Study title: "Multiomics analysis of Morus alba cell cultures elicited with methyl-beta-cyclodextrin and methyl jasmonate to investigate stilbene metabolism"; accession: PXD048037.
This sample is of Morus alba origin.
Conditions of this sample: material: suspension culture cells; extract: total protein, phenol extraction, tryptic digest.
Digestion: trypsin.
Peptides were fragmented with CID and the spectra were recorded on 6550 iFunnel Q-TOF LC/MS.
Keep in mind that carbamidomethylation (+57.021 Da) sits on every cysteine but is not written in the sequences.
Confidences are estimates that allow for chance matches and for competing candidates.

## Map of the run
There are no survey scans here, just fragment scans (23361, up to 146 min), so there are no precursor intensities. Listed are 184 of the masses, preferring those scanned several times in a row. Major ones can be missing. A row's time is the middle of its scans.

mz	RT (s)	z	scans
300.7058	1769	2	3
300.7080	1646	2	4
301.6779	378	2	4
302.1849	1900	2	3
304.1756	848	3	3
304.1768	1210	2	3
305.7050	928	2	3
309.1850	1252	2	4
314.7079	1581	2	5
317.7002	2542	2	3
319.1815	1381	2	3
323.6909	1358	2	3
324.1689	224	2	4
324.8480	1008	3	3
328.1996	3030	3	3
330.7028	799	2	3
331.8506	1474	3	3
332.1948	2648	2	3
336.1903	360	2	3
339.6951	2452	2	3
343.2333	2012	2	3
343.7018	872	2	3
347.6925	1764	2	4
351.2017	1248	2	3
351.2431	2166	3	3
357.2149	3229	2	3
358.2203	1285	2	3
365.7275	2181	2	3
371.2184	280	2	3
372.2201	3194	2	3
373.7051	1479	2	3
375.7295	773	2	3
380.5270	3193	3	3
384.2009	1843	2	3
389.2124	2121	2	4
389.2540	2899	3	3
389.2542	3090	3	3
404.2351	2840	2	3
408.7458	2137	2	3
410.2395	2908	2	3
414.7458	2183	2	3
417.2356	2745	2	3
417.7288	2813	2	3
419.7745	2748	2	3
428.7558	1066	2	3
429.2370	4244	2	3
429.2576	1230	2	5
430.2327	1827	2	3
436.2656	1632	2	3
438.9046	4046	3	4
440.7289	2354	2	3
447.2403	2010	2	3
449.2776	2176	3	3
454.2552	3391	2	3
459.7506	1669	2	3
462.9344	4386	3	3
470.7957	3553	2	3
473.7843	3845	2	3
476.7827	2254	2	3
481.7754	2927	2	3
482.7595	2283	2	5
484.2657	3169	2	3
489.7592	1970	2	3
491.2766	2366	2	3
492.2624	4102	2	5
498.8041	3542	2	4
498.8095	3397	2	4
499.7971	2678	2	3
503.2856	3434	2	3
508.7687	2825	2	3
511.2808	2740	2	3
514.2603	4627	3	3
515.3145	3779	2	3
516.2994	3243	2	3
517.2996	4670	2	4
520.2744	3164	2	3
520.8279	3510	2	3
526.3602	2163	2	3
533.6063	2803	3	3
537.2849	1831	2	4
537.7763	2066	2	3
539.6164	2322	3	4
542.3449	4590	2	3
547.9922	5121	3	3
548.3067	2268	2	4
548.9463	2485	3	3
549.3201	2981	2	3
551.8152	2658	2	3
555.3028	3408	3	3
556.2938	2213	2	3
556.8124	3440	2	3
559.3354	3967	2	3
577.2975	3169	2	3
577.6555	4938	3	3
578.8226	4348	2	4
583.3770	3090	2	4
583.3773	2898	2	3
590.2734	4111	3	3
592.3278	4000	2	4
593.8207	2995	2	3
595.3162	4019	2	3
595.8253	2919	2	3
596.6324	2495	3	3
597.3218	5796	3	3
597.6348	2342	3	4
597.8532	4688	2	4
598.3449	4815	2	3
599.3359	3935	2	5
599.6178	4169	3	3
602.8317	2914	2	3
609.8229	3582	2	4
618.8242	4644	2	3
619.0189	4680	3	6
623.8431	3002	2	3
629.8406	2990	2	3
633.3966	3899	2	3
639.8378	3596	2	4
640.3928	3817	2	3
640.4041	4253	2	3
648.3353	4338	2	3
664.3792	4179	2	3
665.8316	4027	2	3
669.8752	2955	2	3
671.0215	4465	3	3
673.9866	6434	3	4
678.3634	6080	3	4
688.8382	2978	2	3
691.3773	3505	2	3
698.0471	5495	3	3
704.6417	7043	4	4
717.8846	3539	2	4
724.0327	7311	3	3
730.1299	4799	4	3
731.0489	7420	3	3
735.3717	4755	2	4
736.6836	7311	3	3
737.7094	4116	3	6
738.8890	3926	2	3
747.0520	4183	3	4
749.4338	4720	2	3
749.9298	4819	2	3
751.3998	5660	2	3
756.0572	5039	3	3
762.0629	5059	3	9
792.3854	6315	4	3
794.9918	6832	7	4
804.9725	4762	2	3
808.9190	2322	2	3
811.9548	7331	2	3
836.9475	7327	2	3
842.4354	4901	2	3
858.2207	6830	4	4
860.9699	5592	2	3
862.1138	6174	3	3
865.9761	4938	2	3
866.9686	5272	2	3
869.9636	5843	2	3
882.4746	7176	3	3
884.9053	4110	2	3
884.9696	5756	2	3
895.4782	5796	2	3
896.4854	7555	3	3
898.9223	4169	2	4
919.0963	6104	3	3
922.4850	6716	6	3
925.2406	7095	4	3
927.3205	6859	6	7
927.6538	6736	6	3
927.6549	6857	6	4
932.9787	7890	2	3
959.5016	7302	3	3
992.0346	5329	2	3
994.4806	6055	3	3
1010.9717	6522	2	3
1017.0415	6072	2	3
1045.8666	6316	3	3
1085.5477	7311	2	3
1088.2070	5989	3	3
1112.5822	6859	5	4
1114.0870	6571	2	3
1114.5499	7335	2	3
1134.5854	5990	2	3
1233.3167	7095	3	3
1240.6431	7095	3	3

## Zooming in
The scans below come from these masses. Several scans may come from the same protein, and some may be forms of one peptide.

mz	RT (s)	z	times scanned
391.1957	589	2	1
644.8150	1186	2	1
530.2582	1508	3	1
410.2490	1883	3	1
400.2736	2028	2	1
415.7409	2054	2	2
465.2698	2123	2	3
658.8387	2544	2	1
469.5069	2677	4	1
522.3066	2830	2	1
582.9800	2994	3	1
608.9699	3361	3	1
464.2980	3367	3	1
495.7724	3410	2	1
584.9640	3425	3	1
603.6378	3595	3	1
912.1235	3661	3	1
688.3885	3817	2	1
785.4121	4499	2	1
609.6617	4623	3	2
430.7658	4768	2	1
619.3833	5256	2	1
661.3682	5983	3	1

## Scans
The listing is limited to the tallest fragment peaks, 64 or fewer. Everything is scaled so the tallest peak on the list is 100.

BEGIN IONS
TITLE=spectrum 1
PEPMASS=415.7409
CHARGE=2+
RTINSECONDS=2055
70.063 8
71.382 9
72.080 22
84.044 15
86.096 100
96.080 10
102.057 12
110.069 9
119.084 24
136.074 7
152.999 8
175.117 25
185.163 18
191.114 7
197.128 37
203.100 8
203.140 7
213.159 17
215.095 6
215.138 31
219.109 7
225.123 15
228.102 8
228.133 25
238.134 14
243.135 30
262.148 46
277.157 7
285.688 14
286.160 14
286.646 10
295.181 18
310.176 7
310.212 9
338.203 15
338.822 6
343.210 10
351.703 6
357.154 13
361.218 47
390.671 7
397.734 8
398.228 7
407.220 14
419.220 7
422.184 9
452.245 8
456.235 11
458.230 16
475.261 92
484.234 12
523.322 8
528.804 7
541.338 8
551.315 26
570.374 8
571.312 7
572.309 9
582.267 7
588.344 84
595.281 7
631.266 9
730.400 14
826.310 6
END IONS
Top hit: ELLNVSR
Certainty: 0.99
Also possible: nothing close
From: V-type proton ATPase subunit E (L484_012086, W9RQ18, Morus notabilis)
Peaks accounted for:
ion	m/z
imm(V)	72.080
imm(E-H2O)	84.044
imm(L/I)	86.096
a1+	102.057
y1+	175.117
a2+	215.138
b2-H2O+	225.123
internal LN	228.133
y4++	238.134
b2+	243.135
y2+	262.148
y5-NH3++	286.160
b3-H2O+	338.203
y3-H2O+	343.210
y3+	361.218
b4-H2O+	452.245
y4-NH3+	458.230
y4+	475.261
b5-H2O+	551.315
y5-NH3+	571.312
y5+	588.344

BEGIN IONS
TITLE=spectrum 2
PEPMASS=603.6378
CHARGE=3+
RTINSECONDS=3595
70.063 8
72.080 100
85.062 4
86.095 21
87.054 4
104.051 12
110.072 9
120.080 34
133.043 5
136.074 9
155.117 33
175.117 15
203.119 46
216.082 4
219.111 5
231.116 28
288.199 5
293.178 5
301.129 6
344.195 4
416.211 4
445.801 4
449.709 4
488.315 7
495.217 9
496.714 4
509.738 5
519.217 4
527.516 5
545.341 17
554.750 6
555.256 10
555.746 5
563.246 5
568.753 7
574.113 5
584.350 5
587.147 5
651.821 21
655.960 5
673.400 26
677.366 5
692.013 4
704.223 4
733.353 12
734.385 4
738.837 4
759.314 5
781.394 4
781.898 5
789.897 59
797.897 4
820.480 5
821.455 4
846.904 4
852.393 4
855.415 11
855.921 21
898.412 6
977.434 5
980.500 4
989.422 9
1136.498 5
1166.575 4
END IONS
Top hit: VMLYHQGCFAGGTVLR
Certainty: 0.99
Also possible: nothing close
From: Stilbene synthase 4 (STS4, A0A1B2LQU7, Morus notabilis)
Peaks accounted for:
ion	m/z
imm(V)	72.080
imm(L/I)	86.095
imm(M)	104.051
imm(H)	110.072
imm(F)	120.080
imm(C(cam))	133.043
imm(Y)	136.074
y1+	175.117
a2+	203.119
internal FA	219.111
b2+	231.116
y2+	288.199
internal YH	301.129
b3+	344.195
y4+	488.315
b8++	495.217
y5+	545.341
b9++	568.753
y6-H2O+	584.350
y12++	651.821
y7+	673.400
y13++	733.353
y14-NH3++	781.394
y14-NH3++ isotope	781.898
y14++	789.897
y8+	820.480
y15-NH3++	846.904
y15++	855.415
y15++ isotope	855.921
y9+	980.500
b8+	989.422
b9+	1136.498

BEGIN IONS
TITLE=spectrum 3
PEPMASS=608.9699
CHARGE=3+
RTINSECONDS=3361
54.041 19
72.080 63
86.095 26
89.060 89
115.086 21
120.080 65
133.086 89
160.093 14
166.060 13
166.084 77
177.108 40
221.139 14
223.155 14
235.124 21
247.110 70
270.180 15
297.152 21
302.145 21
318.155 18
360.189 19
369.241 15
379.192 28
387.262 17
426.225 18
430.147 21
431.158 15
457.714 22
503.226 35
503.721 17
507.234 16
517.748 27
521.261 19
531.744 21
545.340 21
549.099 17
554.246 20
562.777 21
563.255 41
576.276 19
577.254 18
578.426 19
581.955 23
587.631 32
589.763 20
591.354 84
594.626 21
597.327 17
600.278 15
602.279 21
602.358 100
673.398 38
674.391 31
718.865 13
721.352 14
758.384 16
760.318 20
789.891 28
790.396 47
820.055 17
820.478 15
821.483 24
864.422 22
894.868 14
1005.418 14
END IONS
Against scan 2, the neutral mass is about 16.00 Da heavier. The peaks in common include scan 2's y5+, y7+, y8+ and y14++. Moved by the same mass, divided by the ion's charge: scan 2's b2+ to 247.110, b3+ to 360.189, b8+ to 1005.418, b8++ to 503.226.
Top hit: VM[Oxidation]LYHQGCFAGGTVLR
Certainty: 0.90
Also possible: nothing close
From: Stilbene synthase 4 (STS4, A0A1B2LQU7, Morus notabilis)
Peaks accounted for:
ion	m/z
imm(V)	72.080
imm(L/I)	86.095
imm(F)	120.080
b2+	247.110
b3+	360.189
y3+	387.262
b8++	503.226
y5+	545.340
p-CH4SO+++	587.631
y6+	602.358
y7+	673.398
y14++	789.891
y14++ isotope	790.396
y8+	820.478
b8+	1005.418

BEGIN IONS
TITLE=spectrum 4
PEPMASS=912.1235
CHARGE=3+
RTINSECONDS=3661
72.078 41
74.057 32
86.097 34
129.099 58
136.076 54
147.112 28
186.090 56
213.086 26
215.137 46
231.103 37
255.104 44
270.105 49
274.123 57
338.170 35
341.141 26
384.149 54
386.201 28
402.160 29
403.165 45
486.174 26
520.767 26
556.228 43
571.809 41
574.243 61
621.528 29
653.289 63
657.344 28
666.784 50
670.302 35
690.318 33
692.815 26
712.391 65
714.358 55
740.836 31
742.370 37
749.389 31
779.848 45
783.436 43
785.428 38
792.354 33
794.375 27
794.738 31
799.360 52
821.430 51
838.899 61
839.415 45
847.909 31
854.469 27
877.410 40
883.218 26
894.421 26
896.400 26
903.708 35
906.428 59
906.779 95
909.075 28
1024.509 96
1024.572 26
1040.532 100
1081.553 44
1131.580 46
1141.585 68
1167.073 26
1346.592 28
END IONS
Top hit: ANSEATLGTYKGDATLTEGAAESLHVK
Certainty: 0.75
Also possible: nothing close
Peaks accounted for:
ion	m/z
imm(V)	72.078
imm(L/I)	86.097
imm(Y)	136.076
y1+	147.112
b2+	186.090
internal TL	215.137
b3-H2O+	255.104
b4-H2O+	384.149
b4+	402.160
y10++	520.767
b6-H2O+	556.228
b6+	574.243
b7-NH3+	670.302
b14++	690.318
y6+	712.391
b15++	740.836
y7+	783.436
b17-H2O++	838.899
b17-NH3++	839.415
b17++	847.909
y8+	854.469
p-NH3+++	906.428
y20++	1024.509
y10+	1040.532
y22++	1131.580
y11+	1141.585

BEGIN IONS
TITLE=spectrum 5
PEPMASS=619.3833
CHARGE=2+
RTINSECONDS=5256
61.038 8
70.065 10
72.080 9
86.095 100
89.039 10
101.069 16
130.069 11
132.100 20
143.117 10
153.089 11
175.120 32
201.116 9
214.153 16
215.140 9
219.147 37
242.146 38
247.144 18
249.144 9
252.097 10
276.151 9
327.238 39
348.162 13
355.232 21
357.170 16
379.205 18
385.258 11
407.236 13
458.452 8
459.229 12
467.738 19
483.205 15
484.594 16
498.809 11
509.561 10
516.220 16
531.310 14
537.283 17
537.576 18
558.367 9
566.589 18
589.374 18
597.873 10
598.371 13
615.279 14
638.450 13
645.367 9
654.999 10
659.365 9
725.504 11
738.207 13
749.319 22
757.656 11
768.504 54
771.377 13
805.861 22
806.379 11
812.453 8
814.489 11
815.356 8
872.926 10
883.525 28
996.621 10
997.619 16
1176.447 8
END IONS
Top hit: AGIIDPLK[Carbamyl]VIR
Certainty: 0.85
Also possible: nothing close
From: Chaperonin CPN60-2 (L484_026880, W9R5Z3, Morus notabilis)
Peaks accounted for:
ion	m/z
imm(P)	70.065
imm(V)	72.080
imm(L/I)	86.095
a2+	101.069
y1+	175.120
a3+	214.153
b3+	242.146
a4+	327.238
b4+	355.232
y8++	498.809
y4+	558.367
y6+	768.504
y7+	883.525
y8+	996.621

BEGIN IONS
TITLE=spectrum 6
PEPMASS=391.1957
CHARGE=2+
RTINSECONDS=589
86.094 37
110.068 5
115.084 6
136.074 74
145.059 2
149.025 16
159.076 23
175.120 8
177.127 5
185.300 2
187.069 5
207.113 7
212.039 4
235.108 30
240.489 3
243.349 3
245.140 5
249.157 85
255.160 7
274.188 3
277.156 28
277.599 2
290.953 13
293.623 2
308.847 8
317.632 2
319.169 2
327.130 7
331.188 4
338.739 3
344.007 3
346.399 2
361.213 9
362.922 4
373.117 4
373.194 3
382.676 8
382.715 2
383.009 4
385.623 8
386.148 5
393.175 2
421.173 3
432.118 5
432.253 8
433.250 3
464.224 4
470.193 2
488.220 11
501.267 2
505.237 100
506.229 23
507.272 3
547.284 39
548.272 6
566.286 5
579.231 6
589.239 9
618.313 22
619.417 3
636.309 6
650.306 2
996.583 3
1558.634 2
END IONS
Top hit: YADASVR
Certainty: 0.99
Also possible: nothing close
From: Heterogeneous nuclear ribonucleoprotein Q (L484_008031, W9QJ30, Morus notabilis)
Peaks accounted for:
ion	m/z
imm(Y)	136.074
y1+	175.120
a2+	207.113
b2+	235.108
y2+	274.188
y3+	361.213
p-NH3++	382.676
a4+	393.175
b4+	421.173
y4+	432.253
y5+	547.284
y6+	618.313

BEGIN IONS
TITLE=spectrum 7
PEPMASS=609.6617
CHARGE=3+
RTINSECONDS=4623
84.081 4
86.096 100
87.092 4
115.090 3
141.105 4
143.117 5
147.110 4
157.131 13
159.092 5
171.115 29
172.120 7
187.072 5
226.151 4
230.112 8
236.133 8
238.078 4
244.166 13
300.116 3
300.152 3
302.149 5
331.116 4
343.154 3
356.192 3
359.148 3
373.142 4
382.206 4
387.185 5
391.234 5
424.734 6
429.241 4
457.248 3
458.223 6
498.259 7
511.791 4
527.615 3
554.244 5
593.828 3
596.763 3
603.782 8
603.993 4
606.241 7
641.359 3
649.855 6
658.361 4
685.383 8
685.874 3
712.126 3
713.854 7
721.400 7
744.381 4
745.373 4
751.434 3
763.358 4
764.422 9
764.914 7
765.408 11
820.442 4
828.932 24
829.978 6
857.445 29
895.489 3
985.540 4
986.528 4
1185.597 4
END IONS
Top hit: LGESAAIEALKEWGQPK
Certainty: 0.50
Also possible: LGESAAIEAIKEWGQPK (prob. 0.50)
From: Stilbene synthase 4 (STS4, A0A1B2LQU7, Morus notabilis)
Peaks accounted for (first sequence):
ion	m/z
imm(K-NH3)	84.081
imm(L/I)	86.096
a2+	143.117
imm(W)	159.092
b2+	171.115
b2+ isotope	172.120
internal GE	187.072
internal SAA	230.112
y2+	244.166
b3+	300.152
b4+	387.185
y4+	429.241
b5+	458.223
p-NH3+++	603.993
y11++	649.855
y12++	685.383
y6+	744.381
y14++	764.422
y15++	828.932
y16++	857.445
y8+	985.540

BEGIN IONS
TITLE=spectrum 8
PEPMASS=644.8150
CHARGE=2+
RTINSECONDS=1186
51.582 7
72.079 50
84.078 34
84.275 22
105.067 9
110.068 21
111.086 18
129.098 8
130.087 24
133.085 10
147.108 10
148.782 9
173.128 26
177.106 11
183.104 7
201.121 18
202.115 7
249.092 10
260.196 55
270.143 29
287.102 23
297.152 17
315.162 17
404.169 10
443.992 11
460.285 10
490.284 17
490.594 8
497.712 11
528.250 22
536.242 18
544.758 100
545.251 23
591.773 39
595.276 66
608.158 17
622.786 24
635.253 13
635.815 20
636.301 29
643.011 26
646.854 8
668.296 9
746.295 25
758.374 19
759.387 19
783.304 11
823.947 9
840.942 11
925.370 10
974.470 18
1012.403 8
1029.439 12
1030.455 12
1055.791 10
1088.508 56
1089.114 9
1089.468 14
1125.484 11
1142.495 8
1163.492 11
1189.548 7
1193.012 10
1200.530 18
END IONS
Top hit: VTNSEHMTELK
Certainty: 0.99
Also possible: nothing close
From: a variant or close relative of Stilbene synthase 4 (STS4, A0A1B2LQU7, Morus notabilis)
Peaks accounted for:
ion	m/z
imm(V)	72.079
imm(H)	110.068
y1-NH3+	130.087
a2+	173.128
b2+	201.121
y2+	260.196
b3-H2O+	297.152
b3+	315.162
y4+	490.284
y9-NH3++	536.242
y9++	544.758
y10++	595.276
p-H2O++	635.815
p-NH3++	636.301
b6+	668.296
y6+	758.374
y8+	974.470
b9-NH3+	1012.403
b9+	1029.439
y9+	1088.508
b10-NH3+	1125.484
b10+	1142.495
y10+	1189.548

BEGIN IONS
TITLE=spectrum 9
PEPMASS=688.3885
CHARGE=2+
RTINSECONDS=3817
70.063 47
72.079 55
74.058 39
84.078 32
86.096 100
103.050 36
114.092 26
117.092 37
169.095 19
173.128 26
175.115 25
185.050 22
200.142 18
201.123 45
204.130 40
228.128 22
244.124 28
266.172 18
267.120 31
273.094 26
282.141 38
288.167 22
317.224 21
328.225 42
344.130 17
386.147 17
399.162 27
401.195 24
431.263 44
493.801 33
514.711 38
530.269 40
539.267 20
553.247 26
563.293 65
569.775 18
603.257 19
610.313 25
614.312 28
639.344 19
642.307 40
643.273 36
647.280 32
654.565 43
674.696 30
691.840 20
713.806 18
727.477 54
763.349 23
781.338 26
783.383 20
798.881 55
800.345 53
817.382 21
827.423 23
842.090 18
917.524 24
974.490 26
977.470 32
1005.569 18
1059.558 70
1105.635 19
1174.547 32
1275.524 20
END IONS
Top hit: RNDGIYIINLGK
Certainty: 0.90
Also possible: nothing close
From: Small ribosomal subunit protein uS2 (L484_003583, W9RF52, Morus notabilis)
Peaks accounted for:
ion	m/z
imm(L/I)	86.096
y3+	317.224
y4+	431.263
b5-NH3+	539.267
b9+	1059.558
y10+	1105.635

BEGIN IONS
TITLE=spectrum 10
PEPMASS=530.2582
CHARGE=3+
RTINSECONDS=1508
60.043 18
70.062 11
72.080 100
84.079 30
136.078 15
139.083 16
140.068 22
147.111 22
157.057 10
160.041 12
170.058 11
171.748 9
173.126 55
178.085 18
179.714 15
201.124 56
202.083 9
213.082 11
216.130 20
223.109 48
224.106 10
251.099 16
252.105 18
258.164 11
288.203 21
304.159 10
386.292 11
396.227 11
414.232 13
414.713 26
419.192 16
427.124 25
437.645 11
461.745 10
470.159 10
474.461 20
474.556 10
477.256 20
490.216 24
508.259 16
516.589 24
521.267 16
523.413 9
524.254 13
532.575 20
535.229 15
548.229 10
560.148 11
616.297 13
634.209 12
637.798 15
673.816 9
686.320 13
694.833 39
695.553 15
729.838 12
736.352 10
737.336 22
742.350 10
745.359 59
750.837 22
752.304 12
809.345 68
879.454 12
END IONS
Top hit: no peptide assigned

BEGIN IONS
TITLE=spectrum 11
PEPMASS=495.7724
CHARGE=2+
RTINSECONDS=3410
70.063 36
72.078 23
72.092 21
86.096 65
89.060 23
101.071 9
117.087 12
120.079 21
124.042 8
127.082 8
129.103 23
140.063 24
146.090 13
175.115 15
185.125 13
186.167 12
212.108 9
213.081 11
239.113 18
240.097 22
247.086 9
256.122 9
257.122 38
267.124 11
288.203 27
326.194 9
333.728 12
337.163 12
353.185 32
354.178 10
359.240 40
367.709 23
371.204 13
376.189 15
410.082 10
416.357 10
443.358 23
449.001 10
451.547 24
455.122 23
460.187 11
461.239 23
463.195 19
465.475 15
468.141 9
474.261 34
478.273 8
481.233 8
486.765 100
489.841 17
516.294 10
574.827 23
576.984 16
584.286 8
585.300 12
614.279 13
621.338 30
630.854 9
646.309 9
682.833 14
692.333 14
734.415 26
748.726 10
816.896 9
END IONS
Top hit: QQLFDALR
Certainty: 0.99
Also possible: nothing close
From: Aspartate aminotransferase (L484_007268, W9S171, Morus notabilis)
Peaks accounted for:
ion	m/z
imm(L/I)	86.096
a1+	101.071
imm(F)	120.079
y1+	175.115
internal AL	185.125
b2-H2O+	239.113
b2-NH3+	240.097
b2+	257.122
y2+	288.203
b3-NH3+	353.185
y3+	359.240
y6++	367.709
y4+	474.261
p-H2O++	486.765
b5-H2O+	614.279
y5+	621.338
y6+	734.415

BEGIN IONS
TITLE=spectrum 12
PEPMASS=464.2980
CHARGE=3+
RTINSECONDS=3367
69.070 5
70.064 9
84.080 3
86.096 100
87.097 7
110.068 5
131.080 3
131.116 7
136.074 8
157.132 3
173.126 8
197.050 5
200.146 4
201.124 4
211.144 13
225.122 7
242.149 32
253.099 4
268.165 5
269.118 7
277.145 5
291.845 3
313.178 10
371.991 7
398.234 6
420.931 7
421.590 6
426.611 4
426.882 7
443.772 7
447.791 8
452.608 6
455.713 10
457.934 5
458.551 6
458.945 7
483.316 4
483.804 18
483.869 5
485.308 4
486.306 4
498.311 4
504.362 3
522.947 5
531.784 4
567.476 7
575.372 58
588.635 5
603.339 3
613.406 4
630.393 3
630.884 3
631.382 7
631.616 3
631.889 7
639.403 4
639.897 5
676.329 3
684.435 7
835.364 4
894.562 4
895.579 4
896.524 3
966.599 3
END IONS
Top hit: IQALAPIAKPLAGK
Certainty: 0.99
Also possible: nothing close
From: H/ACA ribonucleoprotein complex subunit 2 (L484_005316, W9R918, Morus notabilis)
Peaks accounted for:
ion	m/z
imm(P)	70.064
imm(K-NH3)	84.080
imm(L/I)	86.096
internal PI	211.144
b2-NH3+	225.122
b2+	242.149
y9++	447.791
y10++	483.316
y5+	485.308
y12++	575.372
y6+	613.406
y13-NH3++	630.884
y13++	639.403
y7+	684.435
y9+	894.562

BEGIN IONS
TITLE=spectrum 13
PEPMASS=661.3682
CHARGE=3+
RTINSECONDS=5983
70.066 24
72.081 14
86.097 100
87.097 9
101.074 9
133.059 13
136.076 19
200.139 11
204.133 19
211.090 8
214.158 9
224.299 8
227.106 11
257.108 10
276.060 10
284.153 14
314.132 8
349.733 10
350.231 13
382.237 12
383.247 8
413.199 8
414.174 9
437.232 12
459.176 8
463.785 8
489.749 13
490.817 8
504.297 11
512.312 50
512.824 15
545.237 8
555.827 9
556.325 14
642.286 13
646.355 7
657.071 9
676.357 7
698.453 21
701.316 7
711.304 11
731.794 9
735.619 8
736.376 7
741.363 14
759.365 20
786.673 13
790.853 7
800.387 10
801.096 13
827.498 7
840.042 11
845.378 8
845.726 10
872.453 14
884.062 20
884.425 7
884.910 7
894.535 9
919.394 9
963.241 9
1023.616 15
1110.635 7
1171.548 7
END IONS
Top hit: DCGLTIVLSPEVPK[Carbamyl]LIGK
Certainty: 0.30
Also possible: DCGLTIVLSPEVPKLIGK[Carbamyl] (prob. 0.10)
From: Stilbene synthase 4 (STS4, A0A1B2LQU7, Morus notabilis), if the peptide is right
Peaks accounted for (first sequence):
ion	m/z
imm(P)	70.066
imm(V)	72.081
imm(L/I)	86.097
y2+	204.133
b2+	276.060
internal SPE	314.132
y6++	349.733
internal SPEV	413.199
y8++	463.785
y9++	512.312
y10++	555.827
b6-H2O+	642.286
y6+	698.453
b7-H2O+	741.363
b7+	759.365
b8+	872.453
y9+	1023.616
y10+	1110.635

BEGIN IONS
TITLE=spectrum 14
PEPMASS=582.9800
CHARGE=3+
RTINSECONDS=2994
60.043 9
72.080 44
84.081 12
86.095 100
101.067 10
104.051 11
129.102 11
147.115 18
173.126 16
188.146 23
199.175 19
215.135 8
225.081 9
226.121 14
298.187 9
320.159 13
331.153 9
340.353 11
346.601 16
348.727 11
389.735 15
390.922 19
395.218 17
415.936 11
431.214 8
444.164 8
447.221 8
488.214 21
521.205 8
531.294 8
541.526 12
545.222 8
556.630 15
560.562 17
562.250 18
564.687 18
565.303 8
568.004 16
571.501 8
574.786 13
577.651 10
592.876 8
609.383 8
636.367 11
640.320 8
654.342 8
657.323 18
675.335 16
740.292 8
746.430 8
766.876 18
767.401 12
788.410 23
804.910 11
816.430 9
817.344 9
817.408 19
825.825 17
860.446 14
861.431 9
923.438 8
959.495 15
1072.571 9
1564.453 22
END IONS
Top hit: VTISKDDTVILDGAGDK
Certainty: 0.90
Also possible: nothing close
From: Chaperonin CPN60-2 (L484_026880, W9R5Z3, Morus notabilis)
Peaks accounted for:
ion	m/z
imm(V)	72.080
imm(K-NH3)	84.081
imm(L/I)	86.095
y1-H2O+	129.102
y1+	147.115
a2+	173.126
y5+	447.221
y6-NH3+	545.222
y6+	562.250
y7-H2O+	657.323
y7+	675.335
y8+	788.410
b8+	860.446
b9+	959.495
b10+	1072.571

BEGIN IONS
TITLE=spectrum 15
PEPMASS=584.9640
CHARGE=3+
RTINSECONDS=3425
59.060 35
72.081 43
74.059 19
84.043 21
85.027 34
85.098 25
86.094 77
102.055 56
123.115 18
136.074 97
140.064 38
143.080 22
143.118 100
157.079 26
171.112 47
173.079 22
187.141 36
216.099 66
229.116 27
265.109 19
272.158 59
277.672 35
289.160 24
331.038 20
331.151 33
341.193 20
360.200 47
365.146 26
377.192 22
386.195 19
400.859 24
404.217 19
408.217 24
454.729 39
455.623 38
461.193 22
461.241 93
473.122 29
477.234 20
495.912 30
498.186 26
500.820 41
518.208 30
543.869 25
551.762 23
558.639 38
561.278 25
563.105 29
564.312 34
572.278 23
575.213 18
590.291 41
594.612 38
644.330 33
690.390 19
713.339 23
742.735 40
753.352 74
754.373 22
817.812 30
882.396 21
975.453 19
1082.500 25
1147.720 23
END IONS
Top hit: GITINTATVEYETANR
Certainty: 0.99
Also possible: nothing close
From: Elongation factor Tu (L484_001831, W9S434, Morus notabilis)
Peaks accounted for:
ion	m/z
imm(V)	72.081
imm(T)	74.059
imm(E-H2O)	84.043
imm(L/I)	86.094
imm(E)	102.055
imm(Y)	136.074
a2+	143.118
b2+	171.112
b3+	272.158
y2+	289.160
y3+	360.200
y4+	461.241
y5-H2O+	572.278
y5+	590.291
y6+	753.352
y7+	882.396
y9+	1082.500

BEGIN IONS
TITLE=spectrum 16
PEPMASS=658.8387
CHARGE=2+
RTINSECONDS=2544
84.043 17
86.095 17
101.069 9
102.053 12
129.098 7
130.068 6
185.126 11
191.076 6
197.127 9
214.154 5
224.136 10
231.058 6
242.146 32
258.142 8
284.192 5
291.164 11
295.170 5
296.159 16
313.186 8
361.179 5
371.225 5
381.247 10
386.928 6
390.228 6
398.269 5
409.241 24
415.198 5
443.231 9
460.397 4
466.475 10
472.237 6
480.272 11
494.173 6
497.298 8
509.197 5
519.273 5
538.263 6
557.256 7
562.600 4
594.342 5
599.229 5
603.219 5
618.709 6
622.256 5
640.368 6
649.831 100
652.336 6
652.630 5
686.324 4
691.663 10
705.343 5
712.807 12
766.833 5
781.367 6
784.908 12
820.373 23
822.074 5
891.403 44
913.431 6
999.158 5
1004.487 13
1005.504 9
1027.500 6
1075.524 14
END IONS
Top hit: QLALADDAEVSGK
Certainty: 0.99
Also possible: nothing close
From: Acyl carrier protein (L484_010227, W9REU6, Morus notabilis)
Peaks accounted for:
ion	m/z
imm(E-H2O)	84.043
imm(L/I)	86.095
a1+	101.069
internal LA	185.126
a2+	214.154
b2-H2O+	224.136
internal DD	231.058
b2+	242.146
y3+	291.164
b3-NH3+	296.159
b3+	313.186
y4+	390.228
b4-NH3+	409.241
b5-NH3+	480.272
b5+	497.298
y5+	519.273
y11++	538.263
p-H2O++	649.831
y7+	705.343
b8-NH3+	781.367
y8+	820.373
y9+	891.403
y10+	1004.487
y11+	1075.524

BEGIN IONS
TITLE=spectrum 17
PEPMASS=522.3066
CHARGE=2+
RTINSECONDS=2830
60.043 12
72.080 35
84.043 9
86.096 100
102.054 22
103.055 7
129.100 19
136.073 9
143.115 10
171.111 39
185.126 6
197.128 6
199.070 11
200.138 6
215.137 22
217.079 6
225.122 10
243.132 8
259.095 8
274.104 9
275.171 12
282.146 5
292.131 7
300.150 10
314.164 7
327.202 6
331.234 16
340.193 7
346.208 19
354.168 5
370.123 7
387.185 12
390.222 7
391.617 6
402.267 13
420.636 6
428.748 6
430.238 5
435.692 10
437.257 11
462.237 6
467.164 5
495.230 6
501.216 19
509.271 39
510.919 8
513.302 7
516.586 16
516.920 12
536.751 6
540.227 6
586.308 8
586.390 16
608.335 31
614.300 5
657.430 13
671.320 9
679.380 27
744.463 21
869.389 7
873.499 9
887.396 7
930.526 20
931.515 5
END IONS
Top hit: LGESAAIAAIK
Certainty: 0.65
Also possible: LGESAAIAALK (prob. 0.30)
From: a variant or close relative of Stilbene synthase 4 (STS4, A0A1B2LQU7, Morus notabilis)
Peaks accounted for (first sequence):
ion	m/z
imm(S)	60.043
imm(E-H2O)	84.043
imm(L/I)	86.096
imm(E)	102.054
y1-H2O+	129.100
a2+	143.115
b2+	171.111
internal GES	274.104
b3-H2O+	282.146
b3+	300.150
internal AAIA	327.202
y3+	331.234
b4+	387.185
y4+	402.267
y9-NH3++	428.748
y9++	437.257
p-H2O++	513.302
y6+	586.390
y7+	657.430
y8+	744.463
y9+	873.499
y10+	930.526
Apparently also in the isolation window: IEEELGSEAVYAGAK, charge 3, m/z 522.60; its peaks: b2+ 243.132, y3+ 275.171, y4+ 346.208, b4+ 501.216, y5+ 509.271, y6+ 608.335, b5+ 614.300, b6+ 671.320, b8+ 887.396

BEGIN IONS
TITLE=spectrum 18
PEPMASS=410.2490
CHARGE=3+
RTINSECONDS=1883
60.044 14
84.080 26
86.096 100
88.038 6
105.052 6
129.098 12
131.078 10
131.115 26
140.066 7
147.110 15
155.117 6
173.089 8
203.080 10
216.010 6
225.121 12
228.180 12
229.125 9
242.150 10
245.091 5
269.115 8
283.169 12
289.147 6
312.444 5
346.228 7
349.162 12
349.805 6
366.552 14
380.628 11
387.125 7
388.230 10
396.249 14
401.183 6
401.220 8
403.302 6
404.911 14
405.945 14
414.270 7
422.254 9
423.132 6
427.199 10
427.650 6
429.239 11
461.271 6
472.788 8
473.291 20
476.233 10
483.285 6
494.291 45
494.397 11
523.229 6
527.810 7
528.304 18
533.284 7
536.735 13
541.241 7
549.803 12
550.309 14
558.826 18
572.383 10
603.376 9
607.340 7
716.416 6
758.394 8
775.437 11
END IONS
Top hit: unidentified

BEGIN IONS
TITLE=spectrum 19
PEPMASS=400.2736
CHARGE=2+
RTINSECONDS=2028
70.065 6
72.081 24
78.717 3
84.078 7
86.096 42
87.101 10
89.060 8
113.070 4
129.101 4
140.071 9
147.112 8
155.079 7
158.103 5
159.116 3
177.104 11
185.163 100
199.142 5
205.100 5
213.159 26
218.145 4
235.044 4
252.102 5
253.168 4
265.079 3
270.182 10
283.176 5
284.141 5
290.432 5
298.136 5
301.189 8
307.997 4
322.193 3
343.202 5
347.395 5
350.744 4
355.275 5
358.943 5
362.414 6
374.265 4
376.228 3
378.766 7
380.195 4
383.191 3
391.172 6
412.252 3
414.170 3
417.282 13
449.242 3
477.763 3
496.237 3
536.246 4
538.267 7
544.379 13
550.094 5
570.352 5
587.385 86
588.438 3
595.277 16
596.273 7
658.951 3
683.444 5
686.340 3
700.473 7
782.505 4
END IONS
Top hit: VIGIVK[Carbamyl]K
Certainty: 0.90
Also possible: nothing close
From: Acyl carrier protein (L484_010227, W9REU6, Morus notabilis)
Peaks accounted for:
ion	m/z
imm(V)	72.081
imm(L/I)	86.096
y1-H2O+	129.101
y1+	147.112
a2+	185.163
b2+	213.159
b3+	270.182
y2-NH3+	301.189
y6++	350.744
y3+	417.282
y5-NH3+	570.352
y5+	587.385
y6-NH3+	683.444
y6+	700.473

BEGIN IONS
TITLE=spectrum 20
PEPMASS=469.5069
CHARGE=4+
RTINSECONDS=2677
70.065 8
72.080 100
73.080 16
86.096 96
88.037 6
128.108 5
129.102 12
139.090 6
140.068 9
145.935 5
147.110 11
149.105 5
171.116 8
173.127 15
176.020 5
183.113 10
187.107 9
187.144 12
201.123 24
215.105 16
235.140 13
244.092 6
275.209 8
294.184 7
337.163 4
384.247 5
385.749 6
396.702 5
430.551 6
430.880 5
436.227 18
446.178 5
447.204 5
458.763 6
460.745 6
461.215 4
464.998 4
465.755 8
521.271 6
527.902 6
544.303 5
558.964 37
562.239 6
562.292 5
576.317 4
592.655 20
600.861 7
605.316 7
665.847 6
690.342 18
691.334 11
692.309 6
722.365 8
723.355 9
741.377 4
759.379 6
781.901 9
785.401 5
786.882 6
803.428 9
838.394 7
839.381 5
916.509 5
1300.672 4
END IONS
Relative to scan 14, this peptide measures about 128.08 Da heavier. Shared peaks include that scan's y1+. Moved by the same mass: that scan's y6+ to 690.342 (y7+ here), y7+ to 803.428 (y8+ here), y8+ to 916.509 (y9+ here).
Top hit: VTISKDDTVILDGAGDKK
Certainty: 0.99
Also possible: nothing close
From: Chaperonin CPN60-2 (L484_026880, W9R5Z3, Morus notabilis)
Peaks accounted for:
ion	m/z
imm(V)	72.080
imm(L/I)	86.096
y1-H2O+	129.102
y1+	147.110
a2+	173.127
b2-H2O+	183.113
y3-NH3++	187.107
b2+	201.123
internal DGA	244.092
y2+	275.209
y7-NH3++	337.163
y9++	458.763
p-H2O++++	464.998
y15+++	521.271
y16+++	558.964
y17+++	592.655
y7+	690.342
b7-H2O+	741.377
b7+	759.379
y8-H2O+	785.401
y8+	803.428
y9+	916.509

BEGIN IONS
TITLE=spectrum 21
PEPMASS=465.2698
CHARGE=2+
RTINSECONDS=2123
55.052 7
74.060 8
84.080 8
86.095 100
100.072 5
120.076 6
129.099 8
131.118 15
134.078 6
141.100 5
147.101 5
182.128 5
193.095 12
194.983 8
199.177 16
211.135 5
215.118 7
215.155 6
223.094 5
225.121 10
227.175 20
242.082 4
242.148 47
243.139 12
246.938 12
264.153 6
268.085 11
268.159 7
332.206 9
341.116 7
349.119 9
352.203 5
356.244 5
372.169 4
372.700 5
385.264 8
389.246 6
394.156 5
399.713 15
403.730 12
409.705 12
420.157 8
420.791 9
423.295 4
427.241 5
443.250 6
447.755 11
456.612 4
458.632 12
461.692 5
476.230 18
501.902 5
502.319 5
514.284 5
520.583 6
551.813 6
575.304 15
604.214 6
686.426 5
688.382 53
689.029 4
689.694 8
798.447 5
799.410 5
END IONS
Top hit: LQLVEAEK
Certainty: 0.90
Also possible: nothing close
From: V-type proton ATPase subunit E (L484_012086, W9RQ18, Morus notabilis)
Peaks accounted for:
ion	m/z
imm(K-NH3)	84.080
imm(L/I)	86.095
b2-NH3+	225.121
b2+	242.148
y4+	476.230
y5+	575.304
y6+	688.382
y7-H2O+	798.447
y7-NH3+	799.410

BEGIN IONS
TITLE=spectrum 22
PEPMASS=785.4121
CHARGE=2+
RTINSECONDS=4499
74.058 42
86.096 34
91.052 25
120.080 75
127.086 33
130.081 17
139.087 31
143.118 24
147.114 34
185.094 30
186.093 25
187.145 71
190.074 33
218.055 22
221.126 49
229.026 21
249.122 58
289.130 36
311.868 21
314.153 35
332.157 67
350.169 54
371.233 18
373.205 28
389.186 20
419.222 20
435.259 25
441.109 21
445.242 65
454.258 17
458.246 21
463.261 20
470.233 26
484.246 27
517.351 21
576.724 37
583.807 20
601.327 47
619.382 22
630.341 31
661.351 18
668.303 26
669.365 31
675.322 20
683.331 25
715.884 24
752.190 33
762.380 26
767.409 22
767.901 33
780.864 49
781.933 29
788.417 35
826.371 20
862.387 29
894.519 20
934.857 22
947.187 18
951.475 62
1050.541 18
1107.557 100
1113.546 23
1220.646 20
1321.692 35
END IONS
Top hit: FTTIGVYLEDNAVK
Certainty: 0.99
Also possible: nothing close
From: Chalcone-flavonone isomerase family protein (CHI, I4CHN2, Morus alba)
Peaks accounted for:
ion	m/z
imm(T)	74.058
imm(L/I)	86.096
imm(F)	120.080
y1+	147.114
a2+	221.126
b2+	249.122
b3-H2O+	332.157
b3+	350.169
internal TTIG	373.205
b4-H2O+	445.242
b6-H2O+	601.327
y12++	661.351
y6+	675.322
y7+	788.417
y8+	951.475
y9+	1050.541
y10+	1107.557
y11+	1220.646
y12+	1321.692

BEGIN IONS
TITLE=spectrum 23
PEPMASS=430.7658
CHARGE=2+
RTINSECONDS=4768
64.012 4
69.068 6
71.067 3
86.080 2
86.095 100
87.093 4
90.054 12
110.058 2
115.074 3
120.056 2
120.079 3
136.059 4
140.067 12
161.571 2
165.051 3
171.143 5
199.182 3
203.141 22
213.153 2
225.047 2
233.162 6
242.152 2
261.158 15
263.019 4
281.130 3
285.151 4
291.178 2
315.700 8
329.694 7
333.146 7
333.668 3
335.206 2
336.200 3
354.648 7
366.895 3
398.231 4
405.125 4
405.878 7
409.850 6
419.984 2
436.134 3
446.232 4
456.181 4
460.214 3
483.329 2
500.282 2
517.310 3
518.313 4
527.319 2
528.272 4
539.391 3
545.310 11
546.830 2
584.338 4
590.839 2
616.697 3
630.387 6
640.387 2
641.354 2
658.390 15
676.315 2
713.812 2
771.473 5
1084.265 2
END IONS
Top hit: LFGQVLIA
Certainty: 0.98
Also possible: nothing close
From: V-type proton ATPase subunit E (L484_012086, W9RQ18, Morus notabilis)
Peaks accounted for:
ion	m/z
imm(L/I)	86.095
y1+	90.054
imm(F)	120.079
y2+	203.141
a2+	233.162
b2+	261.158
b4+	446.232
a5+	517.310
b5-NH3+	528.272
b5+	545.310
b6-H2O+	640.387
b6-NH3+	641.354
b6+	658.390
b7+	771.473

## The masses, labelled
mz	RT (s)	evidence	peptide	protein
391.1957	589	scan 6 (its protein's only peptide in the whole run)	YADASVR	Heterogeneous nuclear ribonucleoprotein Q (W9QJ30) (rests on one peptide)
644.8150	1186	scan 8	VTNSEHMTELK	a variant or close relative of STS4
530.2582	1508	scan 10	unknown	-
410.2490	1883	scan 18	unknown	-
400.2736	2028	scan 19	VIGIVK[Carbamyl]K	Acyl carrier protein (W9REU6)
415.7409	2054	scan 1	ELLNVSR	V-type proton ATPase subunit E (W9RQ18)
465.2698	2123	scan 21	LQLVEAEK	V-type proton ATPase subunit E (W9RQ18)
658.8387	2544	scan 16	QLALADDAEVSGK	Acyl carrier protein (W9REU6)
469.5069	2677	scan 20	VTISKDDTVILDGAGDKK	Chaperonin CPN60-2 (W9R5Z3)
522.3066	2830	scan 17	LGESAAIAAIK (I or L uncertain)	a variant or close relative of STS4
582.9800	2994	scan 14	VTISKDDTVILDGAGDK	Chaperonin CPN60-2 (W9R5Z3)
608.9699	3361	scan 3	VM[Oxidation]LYHQGCFAGGTVLR	STS4
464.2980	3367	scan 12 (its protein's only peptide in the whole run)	IQALAPIAKPLAGK	H/ACA ribonucleoprotein complex subunit 2 (W9R918) (rests on one peptide)
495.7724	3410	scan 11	QQLFDALR	Aspartate aminotransferase (W9S171)
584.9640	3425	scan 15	GITINTATVEYETANR	Elongation factor Tu (W9S434)
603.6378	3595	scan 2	VMLYHQGCFAGGTVLR	STS4
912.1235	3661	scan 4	ANSEATLGTYKGDATLTEGAAESLHVK (uncertain)	-
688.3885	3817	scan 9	RNDGIYIINLGK	Small ribosomal subunit protein uS2 (W9RF52)
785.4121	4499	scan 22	FTTIGVYLEDNAVK	CHI
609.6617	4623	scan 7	LGESAAIEALKEWGQPK (I or L uncertain)	STS4
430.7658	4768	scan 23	LFGQVLIA	V-type proton ATPase subunit E (W9RQ18)
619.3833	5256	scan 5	AGIIDPLK[Carbamyl]VIR	Chaperonin CPN60-2 (W9R5Z3)
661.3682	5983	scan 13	DCGLTIVLSPEVPK[Carbamyl]LIGK (only a guess)	STS4, if the peptide is right

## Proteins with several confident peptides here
- Scans 1, 21 and 23: 3 peptides of V-type proton ATPase subunit E (L484_012086, W9RQ18, Morus notabilis). These scans cover residues 41-48, 99-105 and 223-230 of its 230 residues.
- Scans 2, 3, 7, 8 and 17: 4 peptides of Stilbene synthase 4 (STS4, A0A1B2LQU7, Morus notabilis) or of its close relatives. Scan 13 may belong here too.
- Scans 5, 14 and 20: 3 peptides of Chaperonin CPN60-2 (L484_026880, W9R5Z3, Morus notabilis). These scans cover residues 222-239 and 391-401 of its 439 residues.
- Scans 16 and 19: 2 peptides of Acyl carrier protein (L484_010227, W9REU6, Morus notabilis). These scans cover residues 68-87 of its 143 residues.